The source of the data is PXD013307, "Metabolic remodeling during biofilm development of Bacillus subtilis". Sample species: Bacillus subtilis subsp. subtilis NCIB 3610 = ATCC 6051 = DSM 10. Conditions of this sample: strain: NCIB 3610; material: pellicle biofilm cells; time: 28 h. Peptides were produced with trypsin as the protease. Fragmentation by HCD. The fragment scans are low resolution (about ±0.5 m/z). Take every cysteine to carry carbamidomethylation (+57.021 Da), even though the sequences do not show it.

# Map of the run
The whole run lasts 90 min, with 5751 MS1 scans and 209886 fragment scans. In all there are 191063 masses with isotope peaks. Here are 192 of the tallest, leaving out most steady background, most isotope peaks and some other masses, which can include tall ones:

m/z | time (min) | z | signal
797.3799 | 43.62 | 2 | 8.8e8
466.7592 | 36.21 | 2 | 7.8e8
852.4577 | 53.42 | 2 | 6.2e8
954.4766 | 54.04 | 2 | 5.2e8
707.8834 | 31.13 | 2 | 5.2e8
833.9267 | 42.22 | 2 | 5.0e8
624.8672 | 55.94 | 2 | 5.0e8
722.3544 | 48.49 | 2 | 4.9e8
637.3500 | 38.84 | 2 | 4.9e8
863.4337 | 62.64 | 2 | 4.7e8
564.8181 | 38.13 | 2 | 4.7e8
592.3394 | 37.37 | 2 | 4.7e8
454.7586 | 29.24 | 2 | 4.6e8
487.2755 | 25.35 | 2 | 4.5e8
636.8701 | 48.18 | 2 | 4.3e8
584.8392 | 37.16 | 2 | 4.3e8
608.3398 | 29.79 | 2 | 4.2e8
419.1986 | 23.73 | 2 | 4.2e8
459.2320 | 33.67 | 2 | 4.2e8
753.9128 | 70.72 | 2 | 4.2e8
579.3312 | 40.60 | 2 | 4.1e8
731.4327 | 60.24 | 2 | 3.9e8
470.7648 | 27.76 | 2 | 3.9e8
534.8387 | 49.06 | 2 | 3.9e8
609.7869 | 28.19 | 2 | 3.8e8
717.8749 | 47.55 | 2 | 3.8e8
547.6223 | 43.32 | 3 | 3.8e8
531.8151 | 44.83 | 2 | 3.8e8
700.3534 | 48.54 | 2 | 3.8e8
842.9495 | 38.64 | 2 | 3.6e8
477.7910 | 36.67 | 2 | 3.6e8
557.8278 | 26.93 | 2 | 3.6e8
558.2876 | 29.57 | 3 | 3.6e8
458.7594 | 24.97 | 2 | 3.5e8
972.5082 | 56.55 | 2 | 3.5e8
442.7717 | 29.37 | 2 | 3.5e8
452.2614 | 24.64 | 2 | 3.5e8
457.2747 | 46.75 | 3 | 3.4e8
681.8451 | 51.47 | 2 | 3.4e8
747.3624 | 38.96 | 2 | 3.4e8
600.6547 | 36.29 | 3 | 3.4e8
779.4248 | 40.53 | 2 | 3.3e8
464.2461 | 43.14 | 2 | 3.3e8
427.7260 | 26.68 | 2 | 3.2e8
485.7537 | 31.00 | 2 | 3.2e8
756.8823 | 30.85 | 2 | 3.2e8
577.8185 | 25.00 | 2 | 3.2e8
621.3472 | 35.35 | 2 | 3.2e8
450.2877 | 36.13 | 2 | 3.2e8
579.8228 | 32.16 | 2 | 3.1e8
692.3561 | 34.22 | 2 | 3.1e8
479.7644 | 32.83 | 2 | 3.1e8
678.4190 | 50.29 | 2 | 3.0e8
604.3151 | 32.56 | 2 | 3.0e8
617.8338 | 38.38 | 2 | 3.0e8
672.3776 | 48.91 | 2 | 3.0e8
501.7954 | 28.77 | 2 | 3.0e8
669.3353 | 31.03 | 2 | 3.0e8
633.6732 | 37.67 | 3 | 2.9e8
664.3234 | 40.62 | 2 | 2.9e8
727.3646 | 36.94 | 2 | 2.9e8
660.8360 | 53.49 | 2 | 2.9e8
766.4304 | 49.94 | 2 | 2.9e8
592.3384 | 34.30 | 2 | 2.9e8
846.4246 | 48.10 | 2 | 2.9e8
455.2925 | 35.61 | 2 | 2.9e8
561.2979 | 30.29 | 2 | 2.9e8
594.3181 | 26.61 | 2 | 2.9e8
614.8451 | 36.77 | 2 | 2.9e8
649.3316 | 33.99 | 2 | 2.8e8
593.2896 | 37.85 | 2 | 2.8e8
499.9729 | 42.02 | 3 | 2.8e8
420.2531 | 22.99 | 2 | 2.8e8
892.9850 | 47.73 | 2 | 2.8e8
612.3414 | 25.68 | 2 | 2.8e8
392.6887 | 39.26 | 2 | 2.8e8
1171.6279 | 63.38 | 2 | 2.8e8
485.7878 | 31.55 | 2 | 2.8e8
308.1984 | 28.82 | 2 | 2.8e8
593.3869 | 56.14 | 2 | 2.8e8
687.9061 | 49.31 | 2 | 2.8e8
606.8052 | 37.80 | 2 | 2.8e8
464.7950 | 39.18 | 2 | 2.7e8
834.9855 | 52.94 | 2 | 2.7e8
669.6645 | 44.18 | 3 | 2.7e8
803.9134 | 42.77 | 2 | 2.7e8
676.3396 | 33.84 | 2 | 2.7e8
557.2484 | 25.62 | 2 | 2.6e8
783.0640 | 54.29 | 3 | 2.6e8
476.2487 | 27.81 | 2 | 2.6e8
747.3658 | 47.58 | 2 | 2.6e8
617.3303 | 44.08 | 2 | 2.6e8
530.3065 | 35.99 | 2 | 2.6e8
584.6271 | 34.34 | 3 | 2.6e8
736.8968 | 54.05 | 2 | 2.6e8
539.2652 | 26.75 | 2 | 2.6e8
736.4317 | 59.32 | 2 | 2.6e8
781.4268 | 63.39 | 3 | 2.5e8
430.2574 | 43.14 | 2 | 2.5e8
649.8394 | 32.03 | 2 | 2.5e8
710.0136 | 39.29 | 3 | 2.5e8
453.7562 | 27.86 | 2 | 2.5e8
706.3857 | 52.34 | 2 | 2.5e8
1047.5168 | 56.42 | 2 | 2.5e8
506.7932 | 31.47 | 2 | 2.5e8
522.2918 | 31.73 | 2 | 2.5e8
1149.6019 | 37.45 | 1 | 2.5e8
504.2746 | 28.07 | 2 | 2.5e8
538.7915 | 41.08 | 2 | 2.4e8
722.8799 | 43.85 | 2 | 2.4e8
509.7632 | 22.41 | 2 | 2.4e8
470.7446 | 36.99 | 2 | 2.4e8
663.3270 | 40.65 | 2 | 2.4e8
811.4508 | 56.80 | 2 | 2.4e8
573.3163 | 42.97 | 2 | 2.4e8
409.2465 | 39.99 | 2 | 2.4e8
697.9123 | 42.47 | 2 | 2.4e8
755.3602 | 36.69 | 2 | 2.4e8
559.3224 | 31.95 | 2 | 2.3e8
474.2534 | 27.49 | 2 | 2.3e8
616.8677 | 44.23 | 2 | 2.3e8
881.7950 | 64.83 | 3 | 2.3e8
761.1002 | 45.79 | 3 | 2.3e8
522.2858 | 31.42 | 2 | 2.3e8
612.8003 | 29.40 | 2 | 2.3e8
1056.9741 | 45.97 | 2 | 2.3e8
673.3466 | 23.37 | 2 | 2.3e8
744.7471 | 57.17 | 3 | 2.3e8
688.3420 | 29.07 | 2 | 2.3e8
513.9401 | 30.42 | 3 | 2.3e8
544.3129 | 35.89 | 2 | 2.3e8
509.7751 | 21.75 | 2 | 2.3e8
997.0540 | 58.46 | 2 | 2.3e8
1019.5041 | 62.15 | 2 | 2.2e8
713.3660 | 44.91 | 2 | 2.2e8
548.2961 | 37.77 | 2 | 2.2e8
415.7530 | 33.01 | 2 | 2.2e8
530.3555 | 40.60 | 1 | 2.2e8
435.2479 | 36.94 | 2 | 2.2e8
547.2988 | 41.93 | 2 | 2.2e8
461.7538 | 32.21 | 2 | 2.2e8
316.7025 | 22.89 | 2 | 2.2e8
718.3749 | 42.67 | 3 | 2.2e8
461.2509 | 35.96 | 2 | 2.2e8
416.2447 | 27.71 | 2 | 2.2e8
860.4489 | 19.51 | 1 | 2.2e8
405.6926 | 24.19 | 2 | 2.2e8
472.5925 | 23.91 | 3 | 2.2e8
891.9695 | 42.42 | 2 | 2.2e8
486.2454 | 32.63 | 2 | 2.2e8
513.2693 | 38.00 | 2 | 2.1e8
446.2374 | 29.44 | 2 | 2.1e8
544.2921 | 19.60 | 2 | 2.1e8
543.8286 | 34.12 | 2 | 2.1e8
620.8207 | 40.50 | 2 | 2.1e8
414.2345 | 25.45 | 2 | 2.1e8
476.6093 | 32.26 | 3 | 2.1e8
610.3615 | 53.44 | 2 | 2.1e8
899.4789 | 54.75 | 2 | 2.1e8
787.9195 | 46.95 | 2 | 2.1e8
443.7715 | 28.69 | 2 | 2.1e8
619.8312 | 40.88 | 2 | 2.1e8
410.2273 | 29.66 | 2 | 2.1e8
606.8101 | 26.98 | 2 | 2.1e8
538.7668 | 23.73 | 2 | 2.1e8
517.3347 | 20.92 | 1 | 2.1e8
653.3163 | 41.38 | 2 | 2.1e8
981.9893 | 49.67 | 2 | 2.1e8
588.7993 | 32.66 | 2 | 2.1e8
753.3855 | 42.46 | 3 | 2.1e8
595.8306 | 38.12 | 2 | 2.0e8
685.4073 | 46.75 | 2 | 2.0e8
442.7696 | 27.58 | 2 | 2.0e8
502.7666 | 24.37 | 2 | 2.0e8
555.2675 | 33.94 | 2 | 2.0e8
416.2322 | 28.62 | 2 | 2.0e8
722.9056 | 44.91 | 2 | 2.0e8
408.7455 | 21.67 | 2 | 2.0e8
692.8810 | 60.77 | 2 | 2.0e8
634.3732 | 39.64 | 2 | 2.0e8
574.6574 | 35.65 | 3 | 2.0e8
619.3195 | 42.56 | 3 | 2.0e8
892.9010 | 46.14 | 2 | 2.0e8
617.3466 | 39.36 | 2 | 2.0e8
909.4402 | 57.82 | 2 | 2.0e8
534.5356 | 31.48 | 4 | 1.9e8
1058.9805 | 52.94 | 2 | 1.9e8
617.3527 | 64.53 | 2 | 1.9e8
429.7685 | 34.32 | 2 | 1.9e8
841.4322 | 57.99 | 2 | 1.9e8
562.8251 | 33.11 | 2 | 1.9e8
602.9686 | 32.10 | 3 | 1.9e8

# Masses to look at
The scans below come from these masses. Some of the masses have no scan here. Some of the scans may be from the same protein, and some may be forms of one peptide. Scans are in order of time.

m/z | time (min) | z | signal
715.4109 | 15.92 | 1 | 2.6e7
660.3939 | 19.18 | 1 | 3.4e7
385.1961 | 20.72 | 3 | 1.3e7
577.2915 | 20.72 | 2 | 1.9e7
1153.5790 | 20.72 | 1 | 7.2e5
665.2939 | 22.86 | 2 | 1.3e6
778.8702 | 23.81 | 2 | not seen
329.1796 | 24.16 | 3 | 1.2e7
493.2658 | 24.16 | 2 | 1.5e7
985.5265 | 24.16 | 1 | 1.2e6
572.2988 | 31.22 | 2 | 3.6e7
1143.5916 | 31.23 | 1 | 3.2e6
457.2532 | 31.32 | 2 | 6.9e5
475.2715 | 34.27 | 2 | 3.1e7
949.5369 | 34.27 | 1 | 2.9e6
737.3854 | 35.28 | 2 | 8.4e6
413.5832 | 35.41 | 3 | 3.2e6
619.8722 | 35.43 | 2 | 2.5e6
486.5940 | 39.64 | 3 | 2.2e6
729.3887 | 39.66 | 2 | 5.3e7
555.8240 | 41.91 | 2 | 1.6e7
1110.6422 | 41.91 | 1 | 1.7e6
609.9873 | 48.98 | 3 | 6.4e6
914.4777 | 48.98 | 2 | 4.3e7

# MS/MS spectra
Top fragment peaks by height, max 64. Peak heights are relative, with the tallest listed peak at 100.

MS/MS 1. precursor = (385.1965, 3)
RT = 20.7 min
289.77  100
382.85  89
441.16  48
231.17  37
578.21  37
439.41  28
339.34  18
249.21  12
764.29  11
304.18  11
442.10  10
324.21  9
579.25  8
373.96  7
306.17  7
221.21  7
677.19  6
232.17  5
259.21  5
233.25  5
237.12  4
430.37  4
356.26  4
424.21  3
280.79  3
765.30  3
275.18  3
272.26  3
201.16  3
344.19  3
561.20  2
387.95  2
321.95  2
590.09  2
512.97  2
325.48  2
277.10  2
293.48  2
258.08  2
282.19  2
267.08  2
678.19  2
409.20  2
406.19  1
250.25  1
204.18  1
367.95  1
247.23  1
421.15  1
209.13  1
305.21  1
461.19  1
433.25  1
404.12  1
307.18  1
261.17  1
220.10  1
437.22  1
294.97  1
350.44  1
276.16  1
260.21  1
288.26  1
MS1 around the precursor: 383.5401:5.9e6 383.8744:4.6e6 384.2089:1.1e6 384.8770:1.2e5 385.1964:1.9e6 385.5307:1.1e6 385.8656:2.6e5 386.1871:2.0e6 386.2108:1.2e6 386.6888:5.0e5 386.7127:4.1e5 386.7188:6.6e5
Hits:
1. EFISVHHER, probability 99%
Peak assignments:
mz,ion
289.77,y4++
382.85,y6++
441.16,y3+
578.21,y4+
439.41,y7++
339.34,y5++
249.21,a2+
764.29,y6+
304.18,y2+
442.10,y3+ M+1
579.25,y4+ M+1
221.21,y3++
677.19,y5+
424.21,y3-NH3+
765.30,y6+ M+1
561.20,y4-NH3+
678.19,y5+ M+1

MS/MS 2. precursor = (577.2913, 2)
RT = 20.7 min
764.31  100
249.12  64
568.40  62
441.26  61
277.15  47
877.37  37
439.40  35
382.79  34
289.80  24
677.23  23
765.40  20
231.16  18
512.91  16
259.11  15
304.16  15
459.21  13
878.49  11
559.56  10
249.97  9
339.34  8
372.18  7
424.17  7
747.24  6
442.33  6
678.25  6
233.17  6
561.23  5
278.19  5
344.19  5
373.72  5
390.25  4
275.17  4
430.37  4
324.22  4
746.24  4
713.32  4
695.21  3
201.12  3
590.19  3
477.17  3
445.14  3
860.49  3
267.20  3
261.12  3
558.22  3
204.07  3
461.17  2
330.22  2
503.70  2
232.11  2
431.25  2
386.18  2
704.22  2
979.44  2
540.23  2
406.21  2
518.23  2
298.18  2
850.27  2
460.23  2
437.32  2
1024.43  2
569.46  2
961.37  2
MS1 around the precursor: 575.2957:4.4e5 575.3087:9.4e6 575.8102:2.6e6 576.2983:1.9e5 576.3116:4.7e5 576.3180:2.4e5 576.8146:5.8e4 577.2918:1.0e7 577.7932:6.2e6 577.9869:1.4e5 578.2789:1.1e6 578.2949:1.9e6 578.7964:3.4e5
Same neutral mass as scan 1, at another charge and at about the same time. Recurring here: scan 1's y2+, y3+, y4++, y5+, y5++, y6+, y6++ and y7++.
Hits:
1. EFISVHHER, probability 99%
Peak assignments:
mz,ion
764.31,y6+
249.12,a2+
568.40,prec-H2O++
441.26,y3+
277.15,b2+
877.37,y7+
439.40,y7++
382.79,y6++
289.80,y4++
677.23,y5+
765.40,y6+ M+1
512.91,y8++
259.11,b2-H2O+
304.16,y2+
459.21,b4-H2O+
878.49,y7+ M+1
339.34,y5++
372.18,b3-H2O+
424.17,y3-NH3+
747.24,y6-NH3+
442.33,y3+ M+1
678.25,y5+ M+1
561.23,y4-NH3+
390.25,b3+
746.24,y6-H2O+
713.32,b6+
695.21,b6-H2O+
477.17,b4+
860.49,y7-NH3+
558.22,b5-H2O+
979.44,b8+
460.23,b4-H2O+ M+1
961.37,b8-H2O+

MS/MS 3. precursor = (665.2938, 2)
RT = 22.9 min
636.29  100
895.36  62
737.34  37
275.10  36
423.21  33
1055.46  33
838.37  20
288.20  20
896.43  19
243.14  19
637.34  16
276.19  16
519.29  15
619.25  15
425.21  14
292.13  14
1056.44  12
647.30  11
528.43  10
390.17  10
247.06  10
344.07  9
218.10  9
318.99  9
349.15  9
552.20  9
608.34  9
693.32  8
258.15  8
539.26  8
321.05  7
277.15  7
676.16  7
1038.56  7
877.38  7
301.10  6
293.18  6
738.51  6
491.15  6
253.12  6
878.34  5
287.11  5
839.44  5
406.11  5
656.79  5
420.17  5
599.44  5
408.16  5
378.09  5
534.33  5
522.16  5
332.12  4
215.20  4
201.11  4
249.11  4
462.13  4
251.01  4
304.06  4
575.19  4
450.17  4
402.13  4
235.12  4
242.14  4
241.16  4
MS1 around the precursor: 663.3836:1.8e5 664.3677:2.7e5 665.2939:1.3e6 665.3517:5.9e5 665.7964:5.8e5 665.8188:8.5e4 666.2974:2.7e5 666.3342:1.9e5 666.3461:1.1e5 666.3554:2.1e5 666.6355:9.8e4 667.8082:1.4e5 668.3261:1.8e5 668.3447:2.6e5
Hits:
1. GGCCGTTPNHIR, probability 99%
Peak assignments:
mz,ion
636.29,y5+
895.36,y8+
737.34,y6+
275.10,b3+
1055.46,y9+
838.37,y7+
288.20,y2+
896.43,y8+ M+1
637.34,y5+ M+1
519.29,y9-H2O++
619.25,y5-NH3+
425.21,y3+
1056.44,y9+ M+1
528.43,y9++
247.06,a3+
608.34,y10++
539.26,y4+
676.16,b7-H2O+
877.38,y8-H2O+
738.51,y6+ M+1
839.44,y7+ M+1
408.16,y3-NH3+
575.19,b6-H2O+

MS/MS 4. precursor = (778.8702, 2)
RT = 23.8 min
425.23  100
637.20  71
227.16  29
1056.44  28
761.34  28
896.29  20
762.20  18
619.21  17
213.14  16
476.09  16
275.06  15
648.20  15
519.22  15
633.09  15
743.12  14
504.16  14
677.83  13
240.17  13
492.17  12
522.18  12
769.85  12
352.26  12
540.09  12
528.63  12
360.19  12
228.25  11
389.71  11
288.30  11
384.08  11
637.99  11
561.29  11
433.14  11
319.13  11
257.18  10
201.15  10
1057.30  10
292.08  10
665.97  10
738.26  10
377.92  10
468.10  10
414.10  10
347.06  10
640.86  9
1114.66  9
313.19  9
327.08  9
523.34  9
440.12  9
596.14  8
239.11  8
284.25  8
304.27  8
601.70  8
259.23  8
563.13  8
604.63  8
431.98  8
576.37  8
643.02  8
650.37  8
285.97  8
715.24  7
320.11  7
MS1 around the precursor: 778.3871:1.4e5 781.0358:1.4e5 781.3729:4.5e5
Relative to scan 3, the neutral mass is about 227.15 Da heavier. Shared peaks include that scan's y2+, y3+ and y9++.
Hits:
1. IIGGCCGTTPN[Deamidated]HIR, probability 99%
Peak assignments:
mz,ion
425.23,y3+
637.20,y5+
227.16,b2+
1056.44,y9+
896.29,y8+
619.21,y5-H2O+
633.09,a6+
522.18,y4-H2O+
769.85,prec-H2O++
540.09,y4+
528.63,y9++
288.30,y2+
1057.30,y9+ M+1
665.97,y12++
738.26,y6+
313.19,a4+
284.25,b3+
643.02,b6-H2O+

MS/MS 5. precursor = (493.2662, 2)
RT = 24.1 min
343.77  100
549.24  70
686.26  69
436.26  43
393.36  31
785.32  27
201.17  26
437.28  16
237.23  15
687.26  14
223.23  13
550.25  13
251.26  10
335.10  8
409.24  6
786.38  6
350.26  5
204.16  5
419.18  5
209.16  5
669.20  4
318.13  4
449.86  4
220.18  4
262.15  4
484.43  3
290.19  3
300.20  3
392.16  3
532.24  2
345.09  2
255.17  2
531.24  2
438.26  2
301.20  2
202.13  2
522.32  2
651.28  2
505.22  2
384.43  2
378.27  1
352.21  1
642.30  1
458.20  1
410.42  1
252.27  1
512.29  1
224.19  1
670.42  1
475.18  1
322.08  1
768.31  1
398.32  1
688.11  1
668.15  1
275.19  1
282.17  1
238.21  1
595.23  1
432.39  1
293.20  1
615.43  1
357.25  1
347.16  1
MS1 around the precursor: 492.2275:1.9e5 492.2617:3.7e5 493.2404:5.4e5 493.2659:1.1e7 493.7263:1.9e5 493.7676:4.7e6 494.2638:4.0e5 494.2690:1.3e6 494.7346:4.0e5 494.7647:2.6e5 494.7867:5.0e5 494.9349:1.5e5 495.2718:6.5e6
Hits:
1. SLVHITCR, probability 99%
Peak assignments:
mz,ion
343.77,y5++
549.24,y4+
686.26,y5+
436.26,y3+
393.36,y6++
785.32,y6+
201.17,b2+
687.26,y5+ M+1
335.10,y2+
409.24,a4+
786.38,y6+ M+1
669.20,y5-NH3+
318.13,y2-NH3+
449.86,y7++
300.20,b3+
531.24,y4-H2O+

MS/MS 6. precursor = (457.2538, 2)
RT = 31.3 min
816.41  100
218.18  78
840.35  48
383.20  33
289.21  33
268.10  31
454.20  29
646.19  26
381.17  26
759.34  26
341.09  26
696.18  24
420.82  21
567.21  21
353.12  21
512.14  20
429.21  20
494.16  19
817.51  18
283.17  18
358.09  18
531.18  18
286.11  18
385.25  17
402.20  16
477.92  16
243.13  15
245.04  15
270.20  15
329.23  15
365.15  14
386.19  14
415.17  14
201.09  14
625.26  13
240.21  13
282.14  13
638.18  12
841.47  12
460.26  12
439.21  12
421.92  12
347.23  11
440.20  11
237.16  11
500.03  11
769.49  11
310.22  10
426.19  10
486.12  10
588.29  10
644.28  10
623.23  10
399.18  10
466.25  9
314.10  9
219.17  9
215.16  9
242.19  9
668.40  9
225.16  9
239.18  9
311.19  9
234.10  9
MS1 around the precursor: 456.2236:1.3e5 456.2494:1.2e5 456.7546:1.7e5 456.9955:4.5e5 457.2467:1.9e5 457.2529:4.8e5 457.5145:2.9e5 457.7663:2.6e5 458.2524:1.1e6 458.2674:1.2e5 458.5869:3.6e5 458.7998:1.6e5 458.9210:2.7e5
Hits:
1. PGLDEIAAK, probability 99%
Peak assignments:
mz,ion
816.41,y8+
218.18,y2+
383.20,b4+
289.21,y3+
268.10,b3+
646.19,y6+
759.34,y7+
696.18,b7+
512.14,b5+
494.16,b5-H2O+
817.51,y8+ M+1
531.18,y5+
402.20,y4+
365.15,b4-H2O+
625.26,b6+
240.21,a3+

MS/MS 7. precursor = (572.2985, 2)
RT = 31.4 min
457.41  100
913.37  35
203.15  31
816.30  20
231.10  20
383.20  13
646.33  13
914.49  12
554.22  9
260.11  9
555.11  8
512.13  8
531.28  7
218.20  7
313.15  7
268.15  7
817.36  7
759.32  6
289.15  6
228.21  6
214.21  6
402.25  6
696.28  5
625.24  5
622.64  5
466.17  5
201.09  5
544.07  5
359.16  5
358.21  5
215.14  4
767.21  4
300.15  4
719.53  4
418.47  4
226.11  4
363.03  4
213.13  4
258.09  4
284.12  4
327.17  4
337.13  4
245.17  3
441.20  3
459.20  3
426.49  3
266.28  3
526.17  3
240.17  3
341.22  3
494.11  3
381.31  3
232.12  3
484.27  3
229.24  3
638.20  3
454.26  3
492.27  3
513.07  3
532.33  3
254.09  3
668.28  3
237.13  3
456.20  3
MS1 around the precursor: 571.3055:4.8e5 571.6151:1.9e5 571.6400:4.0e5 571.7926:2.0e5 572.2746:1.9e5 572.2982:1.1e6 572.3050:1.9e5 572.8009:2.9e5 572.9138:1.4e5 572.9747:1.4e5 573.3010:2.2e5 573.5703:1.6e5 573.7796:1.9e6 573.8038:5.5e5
Relative to scan 6, this peptide measures about 230.09 Da heavier. Shared peaks include that scan's y2+, y3+, y4+, y5+, y6+, y7+ and y8+.
Hits:
1. TEPGLDEIAAK, probability 99%
Peak assignments:
mz,ion
457.41,y9++
913.37,y9+
203.15,a2+
816.30,y8+
231.10,b2+
646.33,y6+
914.49,y9+ M+1
531.28,y5+
218.20,y2+
817.36,y8+ M+1
759.32,y7+
289.15,y3+
402.25,y4+
201.09,y2-NH3+
300.15,a3+
213.13,b2-H2O+
532.33,y5+ M+1

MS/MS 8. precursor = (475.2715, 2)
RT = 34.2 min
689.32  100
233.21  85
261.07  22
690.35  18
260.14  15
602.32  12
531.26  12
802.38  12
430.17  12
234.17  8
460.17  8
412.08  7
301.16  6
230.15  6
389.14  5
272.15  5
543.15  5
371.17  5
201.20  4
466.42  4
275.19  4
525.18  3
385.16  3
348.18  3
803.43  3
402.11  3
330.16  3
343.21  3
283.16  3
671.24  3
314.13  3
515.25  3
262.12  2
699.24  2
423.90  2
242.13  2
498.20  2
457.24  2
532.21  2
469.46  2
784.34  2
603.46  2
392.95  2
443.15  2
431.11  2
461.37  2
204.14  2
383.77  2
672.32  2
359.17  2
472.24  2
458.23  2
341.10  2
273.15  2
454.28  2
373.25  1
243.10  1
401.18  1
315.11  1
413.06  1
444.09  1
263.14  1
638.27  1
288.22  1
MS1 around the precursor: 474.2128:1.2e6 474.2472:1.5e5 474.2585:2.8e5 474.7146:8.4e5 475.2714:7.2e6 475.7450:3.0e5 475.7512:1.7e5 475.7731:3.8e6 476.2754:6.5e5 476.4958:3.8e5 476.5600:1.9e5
Hits:
1. FLSAAAELK, probability 99%
Peak assignments:
mz,ion
689.32,y7+
233.21,a2+
261.07,b2+
260.14,y2+
602.32,y6+
531.26,y5+
802.38,y8+
460.17,y4+
389.14,y3+
543.15,b6-H2O+
371.17,y3-H2O+
348.18,b3+
803.43,b8+
330.16,b3-H2O+
671.24,y7-H2O+
242.13,y2-H2O+
532.21,y5+ M+1
784.34,y8-H2O+
603.46,y6+ M+1
461.37,y4+ M+1

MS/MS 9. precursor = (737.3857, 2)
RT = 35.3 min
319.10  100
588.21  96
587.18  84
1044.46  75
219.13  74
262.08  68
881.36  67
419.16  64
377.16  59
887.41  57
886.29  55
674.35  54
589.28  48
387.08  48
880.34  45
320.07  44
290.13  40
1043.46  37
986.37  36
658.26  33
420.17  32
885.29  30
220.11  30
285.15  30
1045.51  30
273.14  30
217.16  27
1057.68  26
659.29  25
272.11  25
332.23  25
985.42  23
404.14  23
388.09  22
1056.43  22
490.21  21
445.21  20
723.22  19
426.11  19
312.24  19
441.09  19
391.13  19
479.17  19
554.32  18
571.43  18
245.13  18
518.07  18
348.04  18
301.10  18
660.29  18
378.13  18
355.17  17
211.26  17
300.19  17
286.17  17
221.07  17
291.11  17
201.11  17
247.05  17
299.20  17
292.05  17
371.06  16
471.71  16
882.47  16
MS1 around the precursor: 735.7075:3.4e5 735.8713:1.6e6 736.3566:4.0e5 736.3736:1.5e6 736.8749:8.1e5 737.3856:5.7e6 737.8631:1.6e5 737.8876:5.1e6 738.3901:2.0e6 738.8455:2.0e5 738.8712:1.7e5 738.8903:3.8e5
Hits:
1. AM[Oxidation]AEAVGGLAPITEK, probability 99%
Peak assignments:
mz,ion
587.18,y5+
219.13,b2+
262.08,a3+
419.16,b4+
377.16,y3+
887.41,b10+
290.13,b3+
658.26,y6+
885.29,y9+
272.11,b3-H2O+
490.21,b5+ or y4+
391.13,a4+
378.13,y3+ M+1
201.11,b2-H2O+

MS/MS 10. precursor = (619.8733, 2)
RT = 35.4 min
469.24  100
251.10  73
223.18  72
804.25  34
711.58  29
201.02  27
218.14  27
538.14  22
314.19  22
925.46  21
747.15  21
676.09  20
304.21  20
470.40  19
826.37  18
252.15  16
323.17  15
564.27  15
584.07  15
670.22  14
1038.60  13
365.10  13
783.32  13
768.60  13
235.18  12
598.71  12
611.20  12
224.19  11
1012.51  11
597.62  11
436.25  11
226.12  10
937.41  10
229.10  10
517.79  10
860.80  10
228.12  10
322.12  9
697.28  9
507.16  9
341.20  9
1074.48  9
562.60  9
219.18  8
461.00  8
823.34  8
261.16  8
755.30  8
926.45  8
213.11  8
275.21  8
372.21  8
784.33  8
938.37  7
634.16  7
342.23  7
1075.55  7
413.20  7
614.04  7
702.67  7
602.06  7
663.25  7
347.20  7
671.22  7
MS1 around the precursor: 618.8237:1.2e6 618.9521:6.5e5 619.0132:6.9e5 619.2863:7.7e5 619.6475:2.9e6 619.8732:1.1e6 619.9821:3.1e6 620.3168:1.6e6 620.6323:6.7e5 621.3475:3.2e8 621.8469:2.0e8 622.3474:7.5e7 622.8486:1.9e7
Hits:
1. SIIVELDPPKK, probability 99%
Peak assignments:
mz,ion
469.24,y4+
201.02,b2+
314.19,b3+
925.46,y8+
470.40,y4+ M+1
826.37,y7+
1038.60,y9+
697.28,y6+
1074.48,b10-H2O+
926.45,y8+ M+1
275.21,y2+
372.21,y3+
413.20,b4+

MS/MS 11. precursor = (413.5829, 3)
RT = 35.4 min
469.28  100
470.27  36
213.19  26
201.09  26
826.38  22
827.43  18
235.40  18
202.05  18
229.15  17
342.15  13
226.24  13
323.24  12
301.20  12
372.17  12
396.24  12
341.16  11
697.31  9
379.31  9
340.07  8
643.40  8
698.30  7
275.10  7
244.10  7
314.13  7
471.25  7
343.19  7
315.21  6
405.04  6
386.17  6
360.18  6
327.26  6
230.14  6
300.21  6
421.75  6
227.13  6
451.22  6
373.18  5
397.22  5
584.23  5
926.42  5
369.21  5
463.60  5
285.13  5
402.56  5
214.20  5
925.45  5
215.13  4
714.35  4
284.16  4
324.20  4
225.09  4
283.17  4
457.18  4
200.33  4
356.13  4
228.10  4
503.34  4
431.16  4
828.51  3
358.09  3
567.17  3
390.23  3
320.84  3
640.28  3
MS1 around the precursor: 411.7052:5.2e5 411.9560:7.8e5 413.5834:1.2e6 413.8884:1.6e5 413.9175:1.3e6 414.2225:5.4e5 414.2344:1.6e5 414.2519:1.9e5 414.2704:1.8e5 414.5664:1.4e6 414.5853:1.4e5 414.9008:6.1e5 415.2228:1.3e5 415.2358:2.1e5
Same neutral mass as scan 10, in a different charge state and at about the same time. Shared peaks include scan 10's b2+, b3+, y2+, y3+, y4+, y6+, y7+ and y8+.
Hits:
1. SIIVELDPPKK, probability 98%
Peak assignments:
mz,ion
469.28,y4+
470.27,y4+ M+1
201.09,b2+
826.38,y7+
235.40,y4++
372.17,y3+
697.31,y6+
275.10,y2+
314.13,b3+
451.22,y4-H2O+
584.23,y5+
925.45,y8+

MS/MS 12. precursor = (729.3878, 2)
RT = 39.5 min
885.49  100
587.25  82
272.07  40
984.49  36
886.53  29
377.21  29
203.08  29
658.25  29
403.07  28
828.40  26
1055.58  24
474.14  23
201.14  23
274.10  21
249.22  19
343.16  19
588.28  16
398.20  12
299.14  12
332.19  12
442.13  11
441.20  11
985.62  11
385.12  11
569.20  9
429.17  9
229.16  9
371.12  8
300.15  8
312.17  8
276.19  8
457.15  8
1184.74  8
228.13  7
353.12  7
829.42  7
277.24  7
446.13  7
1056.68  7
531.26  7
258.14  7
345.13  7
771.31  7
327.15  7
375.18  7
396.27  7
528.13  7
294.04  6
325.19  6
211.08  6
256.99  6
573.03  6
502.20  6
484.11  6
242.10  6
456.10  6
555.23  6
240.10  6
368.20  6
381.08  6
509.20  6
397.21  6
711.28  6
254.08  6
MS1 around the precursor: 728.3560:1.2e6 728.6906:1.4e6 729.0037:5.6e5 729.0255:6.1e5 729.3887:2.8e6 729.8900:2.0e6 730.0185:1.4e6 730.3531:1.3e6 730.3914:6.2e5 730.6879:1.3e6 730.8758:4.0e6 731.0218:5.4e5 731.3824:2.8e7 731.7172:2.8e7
Relative to scan 9, the neutral mass is about 16.00 Da lighter. Recurring here: scan 9's y3+, y5+, y6+ and y9+. Moved by the same mass: scan 9's b2+ to 203.08, b3+ to 274.10, b4+ to 403.07.
Hits:
1. AMAEAVGGLAPITEK, probability 99%
Peak assignments:
mz,ion
885.49,y9+
587.25,y5+
984.49,y10+
886.53,y9+ M+1
377.21,y3+
203.08,b2+
658.25,y6+
403.07,b4+
828.40,y8+
1055.58,y11+
474.14,b5+
274.10,b3+
588.28,y5+ M+1
985.62,y10+ M+1
385.12,b4-H2O+
569.20,y5-H2O+
276.19,y2+
457.15,b5-NH3+
829.42,y8+ M+1
446.13,a5+
1056.68,y11+ M+1
258.14,y2-H2O+
771.31,y7+
375.18,a4+
256.99,b3-NH3+
456.10,b5-H2O+
555.23,b6-H2O+

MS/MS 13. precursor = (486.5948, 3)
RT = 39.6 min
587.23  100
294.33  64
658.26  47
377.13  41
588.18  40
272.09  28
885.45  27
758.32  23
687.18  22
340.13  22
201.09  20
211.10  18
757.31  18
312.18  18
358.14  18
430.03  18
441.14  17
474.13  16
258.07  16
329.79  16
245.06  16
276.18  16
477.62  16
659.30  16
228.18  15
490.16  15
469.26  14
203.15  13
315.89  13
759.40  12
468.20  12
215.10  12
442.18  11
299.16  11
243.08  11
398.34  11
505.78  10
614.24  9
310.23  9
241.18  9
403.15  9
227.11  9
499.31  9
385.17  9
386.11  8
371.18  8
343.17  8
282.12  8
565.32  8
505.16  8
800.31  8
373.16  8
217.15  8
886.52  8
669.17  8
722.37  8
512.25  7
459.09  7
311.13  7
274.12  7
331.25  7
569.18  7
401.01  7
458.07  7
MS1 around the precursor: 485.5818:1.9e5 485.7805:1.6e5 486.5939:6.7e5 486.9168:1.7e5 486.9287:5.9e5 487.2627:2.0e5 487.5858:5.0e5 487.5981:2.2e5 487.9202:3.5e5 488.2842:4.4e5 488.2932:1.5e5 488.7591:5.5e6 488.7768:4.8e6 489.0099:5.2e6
The same neutral mass as scan 12, at another charge and at about the same time. Shared peaks include that scan's b3+, b4+, b5+, y2+, y3+, y5+, y6+ and y9+.
Hits:
1. AMAEAVGGLAPITEK, probability 99%
Peak assignments:
mz,ion
587.23,y5+
294.33,y5++
658.26,y6+
377.13,y3+
588.18,y5+ M+1
885.45,y9+
687.18,b8+
474.13,b5+
258.07,y2-H2O+
329.79,y6++
276.18,y2+
659.30,y6+ M+1
490.16,y4+
203.15,b2+
403.15,b4+
800.31,b9+
886.52,y9+ M+1
669.17,b8-H2O+
274.12,b3+
569.18,y5-H2O+

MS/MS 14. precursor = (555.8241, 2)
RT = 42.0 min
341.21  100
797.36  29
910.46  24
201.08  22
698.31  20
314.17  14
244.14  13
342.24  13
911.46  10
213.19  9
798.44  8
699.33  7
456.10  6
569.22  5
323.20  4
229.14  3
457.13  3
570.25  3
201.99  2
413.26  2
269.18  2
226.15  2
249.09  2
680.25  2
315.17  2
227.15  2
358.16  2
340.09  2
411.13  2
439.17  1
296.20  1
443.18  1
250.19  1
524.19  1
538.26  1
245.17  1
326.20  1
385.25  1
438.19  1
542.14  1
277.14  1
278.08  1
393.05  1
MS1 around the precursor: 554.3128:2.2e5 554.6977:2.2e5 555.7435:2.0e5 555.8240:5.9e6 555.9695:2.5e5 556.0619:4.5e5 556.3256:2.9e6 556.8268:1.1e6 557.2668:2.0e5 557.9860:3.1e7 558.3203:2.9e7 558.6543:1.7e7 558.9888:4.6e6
Compared with scan 11, the neutral mass is about 128.09 Da lighter. Recurring here: that scan's b2+ and b3+. Shifted by that mass: scan 11's y3+ to 244.14 (y2+ here), y4+ to 341.21 (y3+ here), y5+ to 456.10 (y4+ here), y6+ to 569.22 (y5+ here), y7+ to 698.31 (y6+ here).
Hits:
1. SIIVELDPPK, probability 99%
Peak assignments:
mz,ion
341.21,y3+
797.36,y7+
910.46,y8+
201.08,b2+
698.31,y6+
314.17,b3+
244.14,y2+
911.46,y8+ M+1
798.44,y7+ M+1
699.33,y6+ M+1
456.10,y4+
569.22,y5+
323.20,y3-H2O+
413.26,b4+
226.15,y2-H2O+

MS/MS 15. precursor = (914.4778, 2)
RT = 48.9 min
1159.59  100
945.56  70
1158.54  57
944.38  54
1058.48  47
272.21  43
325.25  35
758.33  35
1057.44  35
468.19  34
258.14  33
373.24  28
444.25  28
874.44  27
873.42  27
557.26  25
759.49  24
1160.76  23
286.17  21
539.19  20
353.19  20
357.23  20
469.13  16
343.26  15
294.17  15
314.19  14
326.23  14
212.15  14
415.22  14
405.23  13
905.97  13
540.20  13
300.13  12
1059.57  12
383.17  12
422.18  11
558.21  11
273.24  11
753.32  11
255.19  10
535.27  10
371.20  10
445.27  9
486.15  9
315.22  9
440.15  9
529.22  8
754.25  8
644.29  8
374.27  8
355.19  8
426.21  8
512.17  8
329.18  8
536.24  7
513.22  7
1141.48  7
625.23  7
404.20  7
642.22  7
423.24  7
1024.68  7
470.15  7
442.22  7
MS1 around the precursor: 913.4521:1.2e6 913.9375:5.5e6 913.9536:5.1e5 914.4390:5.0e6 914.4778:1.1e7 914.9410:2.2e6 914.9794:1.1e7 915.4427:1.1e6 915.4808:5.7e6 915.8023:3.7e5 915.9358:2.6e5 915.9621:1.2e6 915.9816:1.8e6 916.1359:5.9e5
Hits:
1. EAGIDALTLADNSLATPR, probability 95%
Peak assignments:
mz,ion
1158.54,y11+
944.38,y9+
272.21,y2+
758.33,y7+
1057.44,y10+
468.19,b5-H2O+
258.14,b3+
373.24,y3+
444.25,y4+
873.42,y8+
557.26,b6+ or y5+
539.19,b6-H2O+
353.19,b4-H2O+
343.26,a4+
753.32,b8-H2O+
255.19,y2-NH3+
371.20,b4+
445.27,y4+ M+1
486.15,b5+
529.22,a6+ or y10++
644.29,y6+
374.27,y3+ M+1
355.19,y3-H2O+
426.21,y4-H2O+
1141.48,y11-NH3+
642.22,a7+

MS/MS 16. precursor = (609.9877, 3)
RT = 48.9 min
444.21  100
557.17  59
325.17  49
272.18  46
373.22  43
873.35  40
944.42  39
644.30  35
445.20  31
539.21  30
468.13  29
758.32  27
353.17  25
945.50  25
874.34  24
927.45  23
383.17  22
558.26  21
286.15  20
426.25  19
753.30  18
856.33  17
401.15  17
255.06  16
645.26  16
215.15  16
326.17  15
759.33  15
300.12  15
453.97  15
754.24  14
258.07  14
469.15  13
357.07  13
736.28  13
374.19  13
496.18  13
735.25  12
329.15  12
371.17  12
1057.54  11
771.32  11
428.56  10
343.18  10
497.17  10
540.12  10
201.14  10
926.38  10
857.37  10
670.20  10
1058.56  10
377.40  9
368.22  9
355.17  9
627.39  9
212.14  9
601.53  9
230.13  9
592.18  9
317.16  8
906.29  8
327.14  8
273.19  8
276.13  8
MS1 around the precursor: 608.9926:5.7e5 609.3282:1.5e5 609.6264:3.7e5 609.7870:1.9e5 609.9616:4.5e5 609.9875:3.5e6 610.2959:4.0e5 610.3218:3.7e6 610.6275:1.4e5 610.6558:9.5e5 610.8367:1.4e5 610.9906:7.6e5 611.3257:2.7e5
The same neutral mass as scan 15, in a different charge state and at about the same time. Shared peaks include scan 15's y2+, y3+, y4+, y6+, y7+, y8+, y9+ and y10+.
Hits:
1. EAGIDALTLADNSLATPR, probability 99%
Peak assignments:
mz,ion
444.21,y4+
557.17,b6+ or y5+
272.18,y2+
373.22,y3+
873.35,y8+
944.42,y9+
644.30,y6+
445.20,y4+ M+1
539.21,b6-H2O+ or y5-H2O+
468.13,b5-H2O+
758.32,y7+
945.50,y9+ M+1
874.34,y8+ M+1
753.30,b8-H2O+
856.33,y8-NH3+
255.06,y2-NH3+
645.26,y6+ M+1
759.33,y7+ M+1
258.07,b3+
374.19,y3+ M+1
371.17,b4+
1057.54,y10+
771.32,b8+
343.18,a4+
857.37,y8-NH3+ M+1
670.20,b7+
355.17,y3-H2O+
230.13,a3+

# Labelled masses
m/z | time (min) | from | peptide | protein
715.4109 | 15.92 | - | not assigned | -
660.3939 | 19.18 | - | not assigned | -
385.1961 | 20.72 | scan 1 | EFISVHHER | yitJ
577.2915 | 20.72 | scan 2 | EFISVHHER | yitJ
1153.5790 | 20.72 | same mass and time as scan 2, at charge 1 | EFISVHHER | yitJ
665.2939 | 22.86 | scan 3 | GGCCGTTPNHIR | yitJ
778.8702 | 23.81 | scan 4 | IIGGCCGTTPN[Deamidated]HIR | yitJ
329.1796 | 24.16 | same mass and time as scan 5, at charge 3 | SLVHITCR | yitJ
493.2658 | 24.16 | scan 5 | SLVHITCR | yitJ
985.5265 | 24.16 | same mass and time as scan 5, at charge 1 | SLVHITCR | yitJ
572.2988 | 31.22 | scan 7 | TEPGLDEIAAK | yitJ
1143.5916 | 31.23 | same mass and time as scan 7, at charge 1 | TEPGLDEIAAK | yitJ
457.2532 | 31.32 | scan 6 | PGLDEIAAK | yitJ
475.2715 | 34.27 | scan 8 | FLSAAAELK | yitJ
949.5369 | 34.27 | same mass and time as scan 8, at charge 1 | FLSAAAELK | yitJ
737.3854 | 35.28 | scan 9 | AM[Oxidation]AEAVGGLAPITEK | yitJ
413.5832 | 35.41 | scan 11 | SIIVELDPPKK | yitJ
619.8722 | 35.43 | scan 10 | SIIVELDPPKK | yitJ
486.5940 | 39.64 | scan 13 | AMAEAVGGLAPITEK | yitJ
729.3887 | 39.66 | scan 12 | AMAEAVGGLAPITEK | yitJ
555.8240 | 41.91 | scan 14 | SIIVELDPPK | yitJ
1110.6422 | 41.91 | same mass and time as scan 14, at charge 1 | SIIVELDPPK | yitJ
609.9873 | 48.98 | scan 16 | EAGIDALTLADNSLATPR | yitJ
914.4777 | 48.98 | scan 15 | EAGIDALTLADNSLATPR | yitJ

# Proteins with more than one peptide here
- Scans 1, 2, 3, 4, 5, 6, 7, 8, 9, 10, 11, 12, 13, 14, 15 and 16: 11 peptides of Bifunctional homocysteine S-methyltransferase/5,10-methylenetetrahydrofolate reductase (yitJ, O06745). These scans cover residues 261-289, 297-316, 319-329, 335-361 and 379-386 of its 612 residues.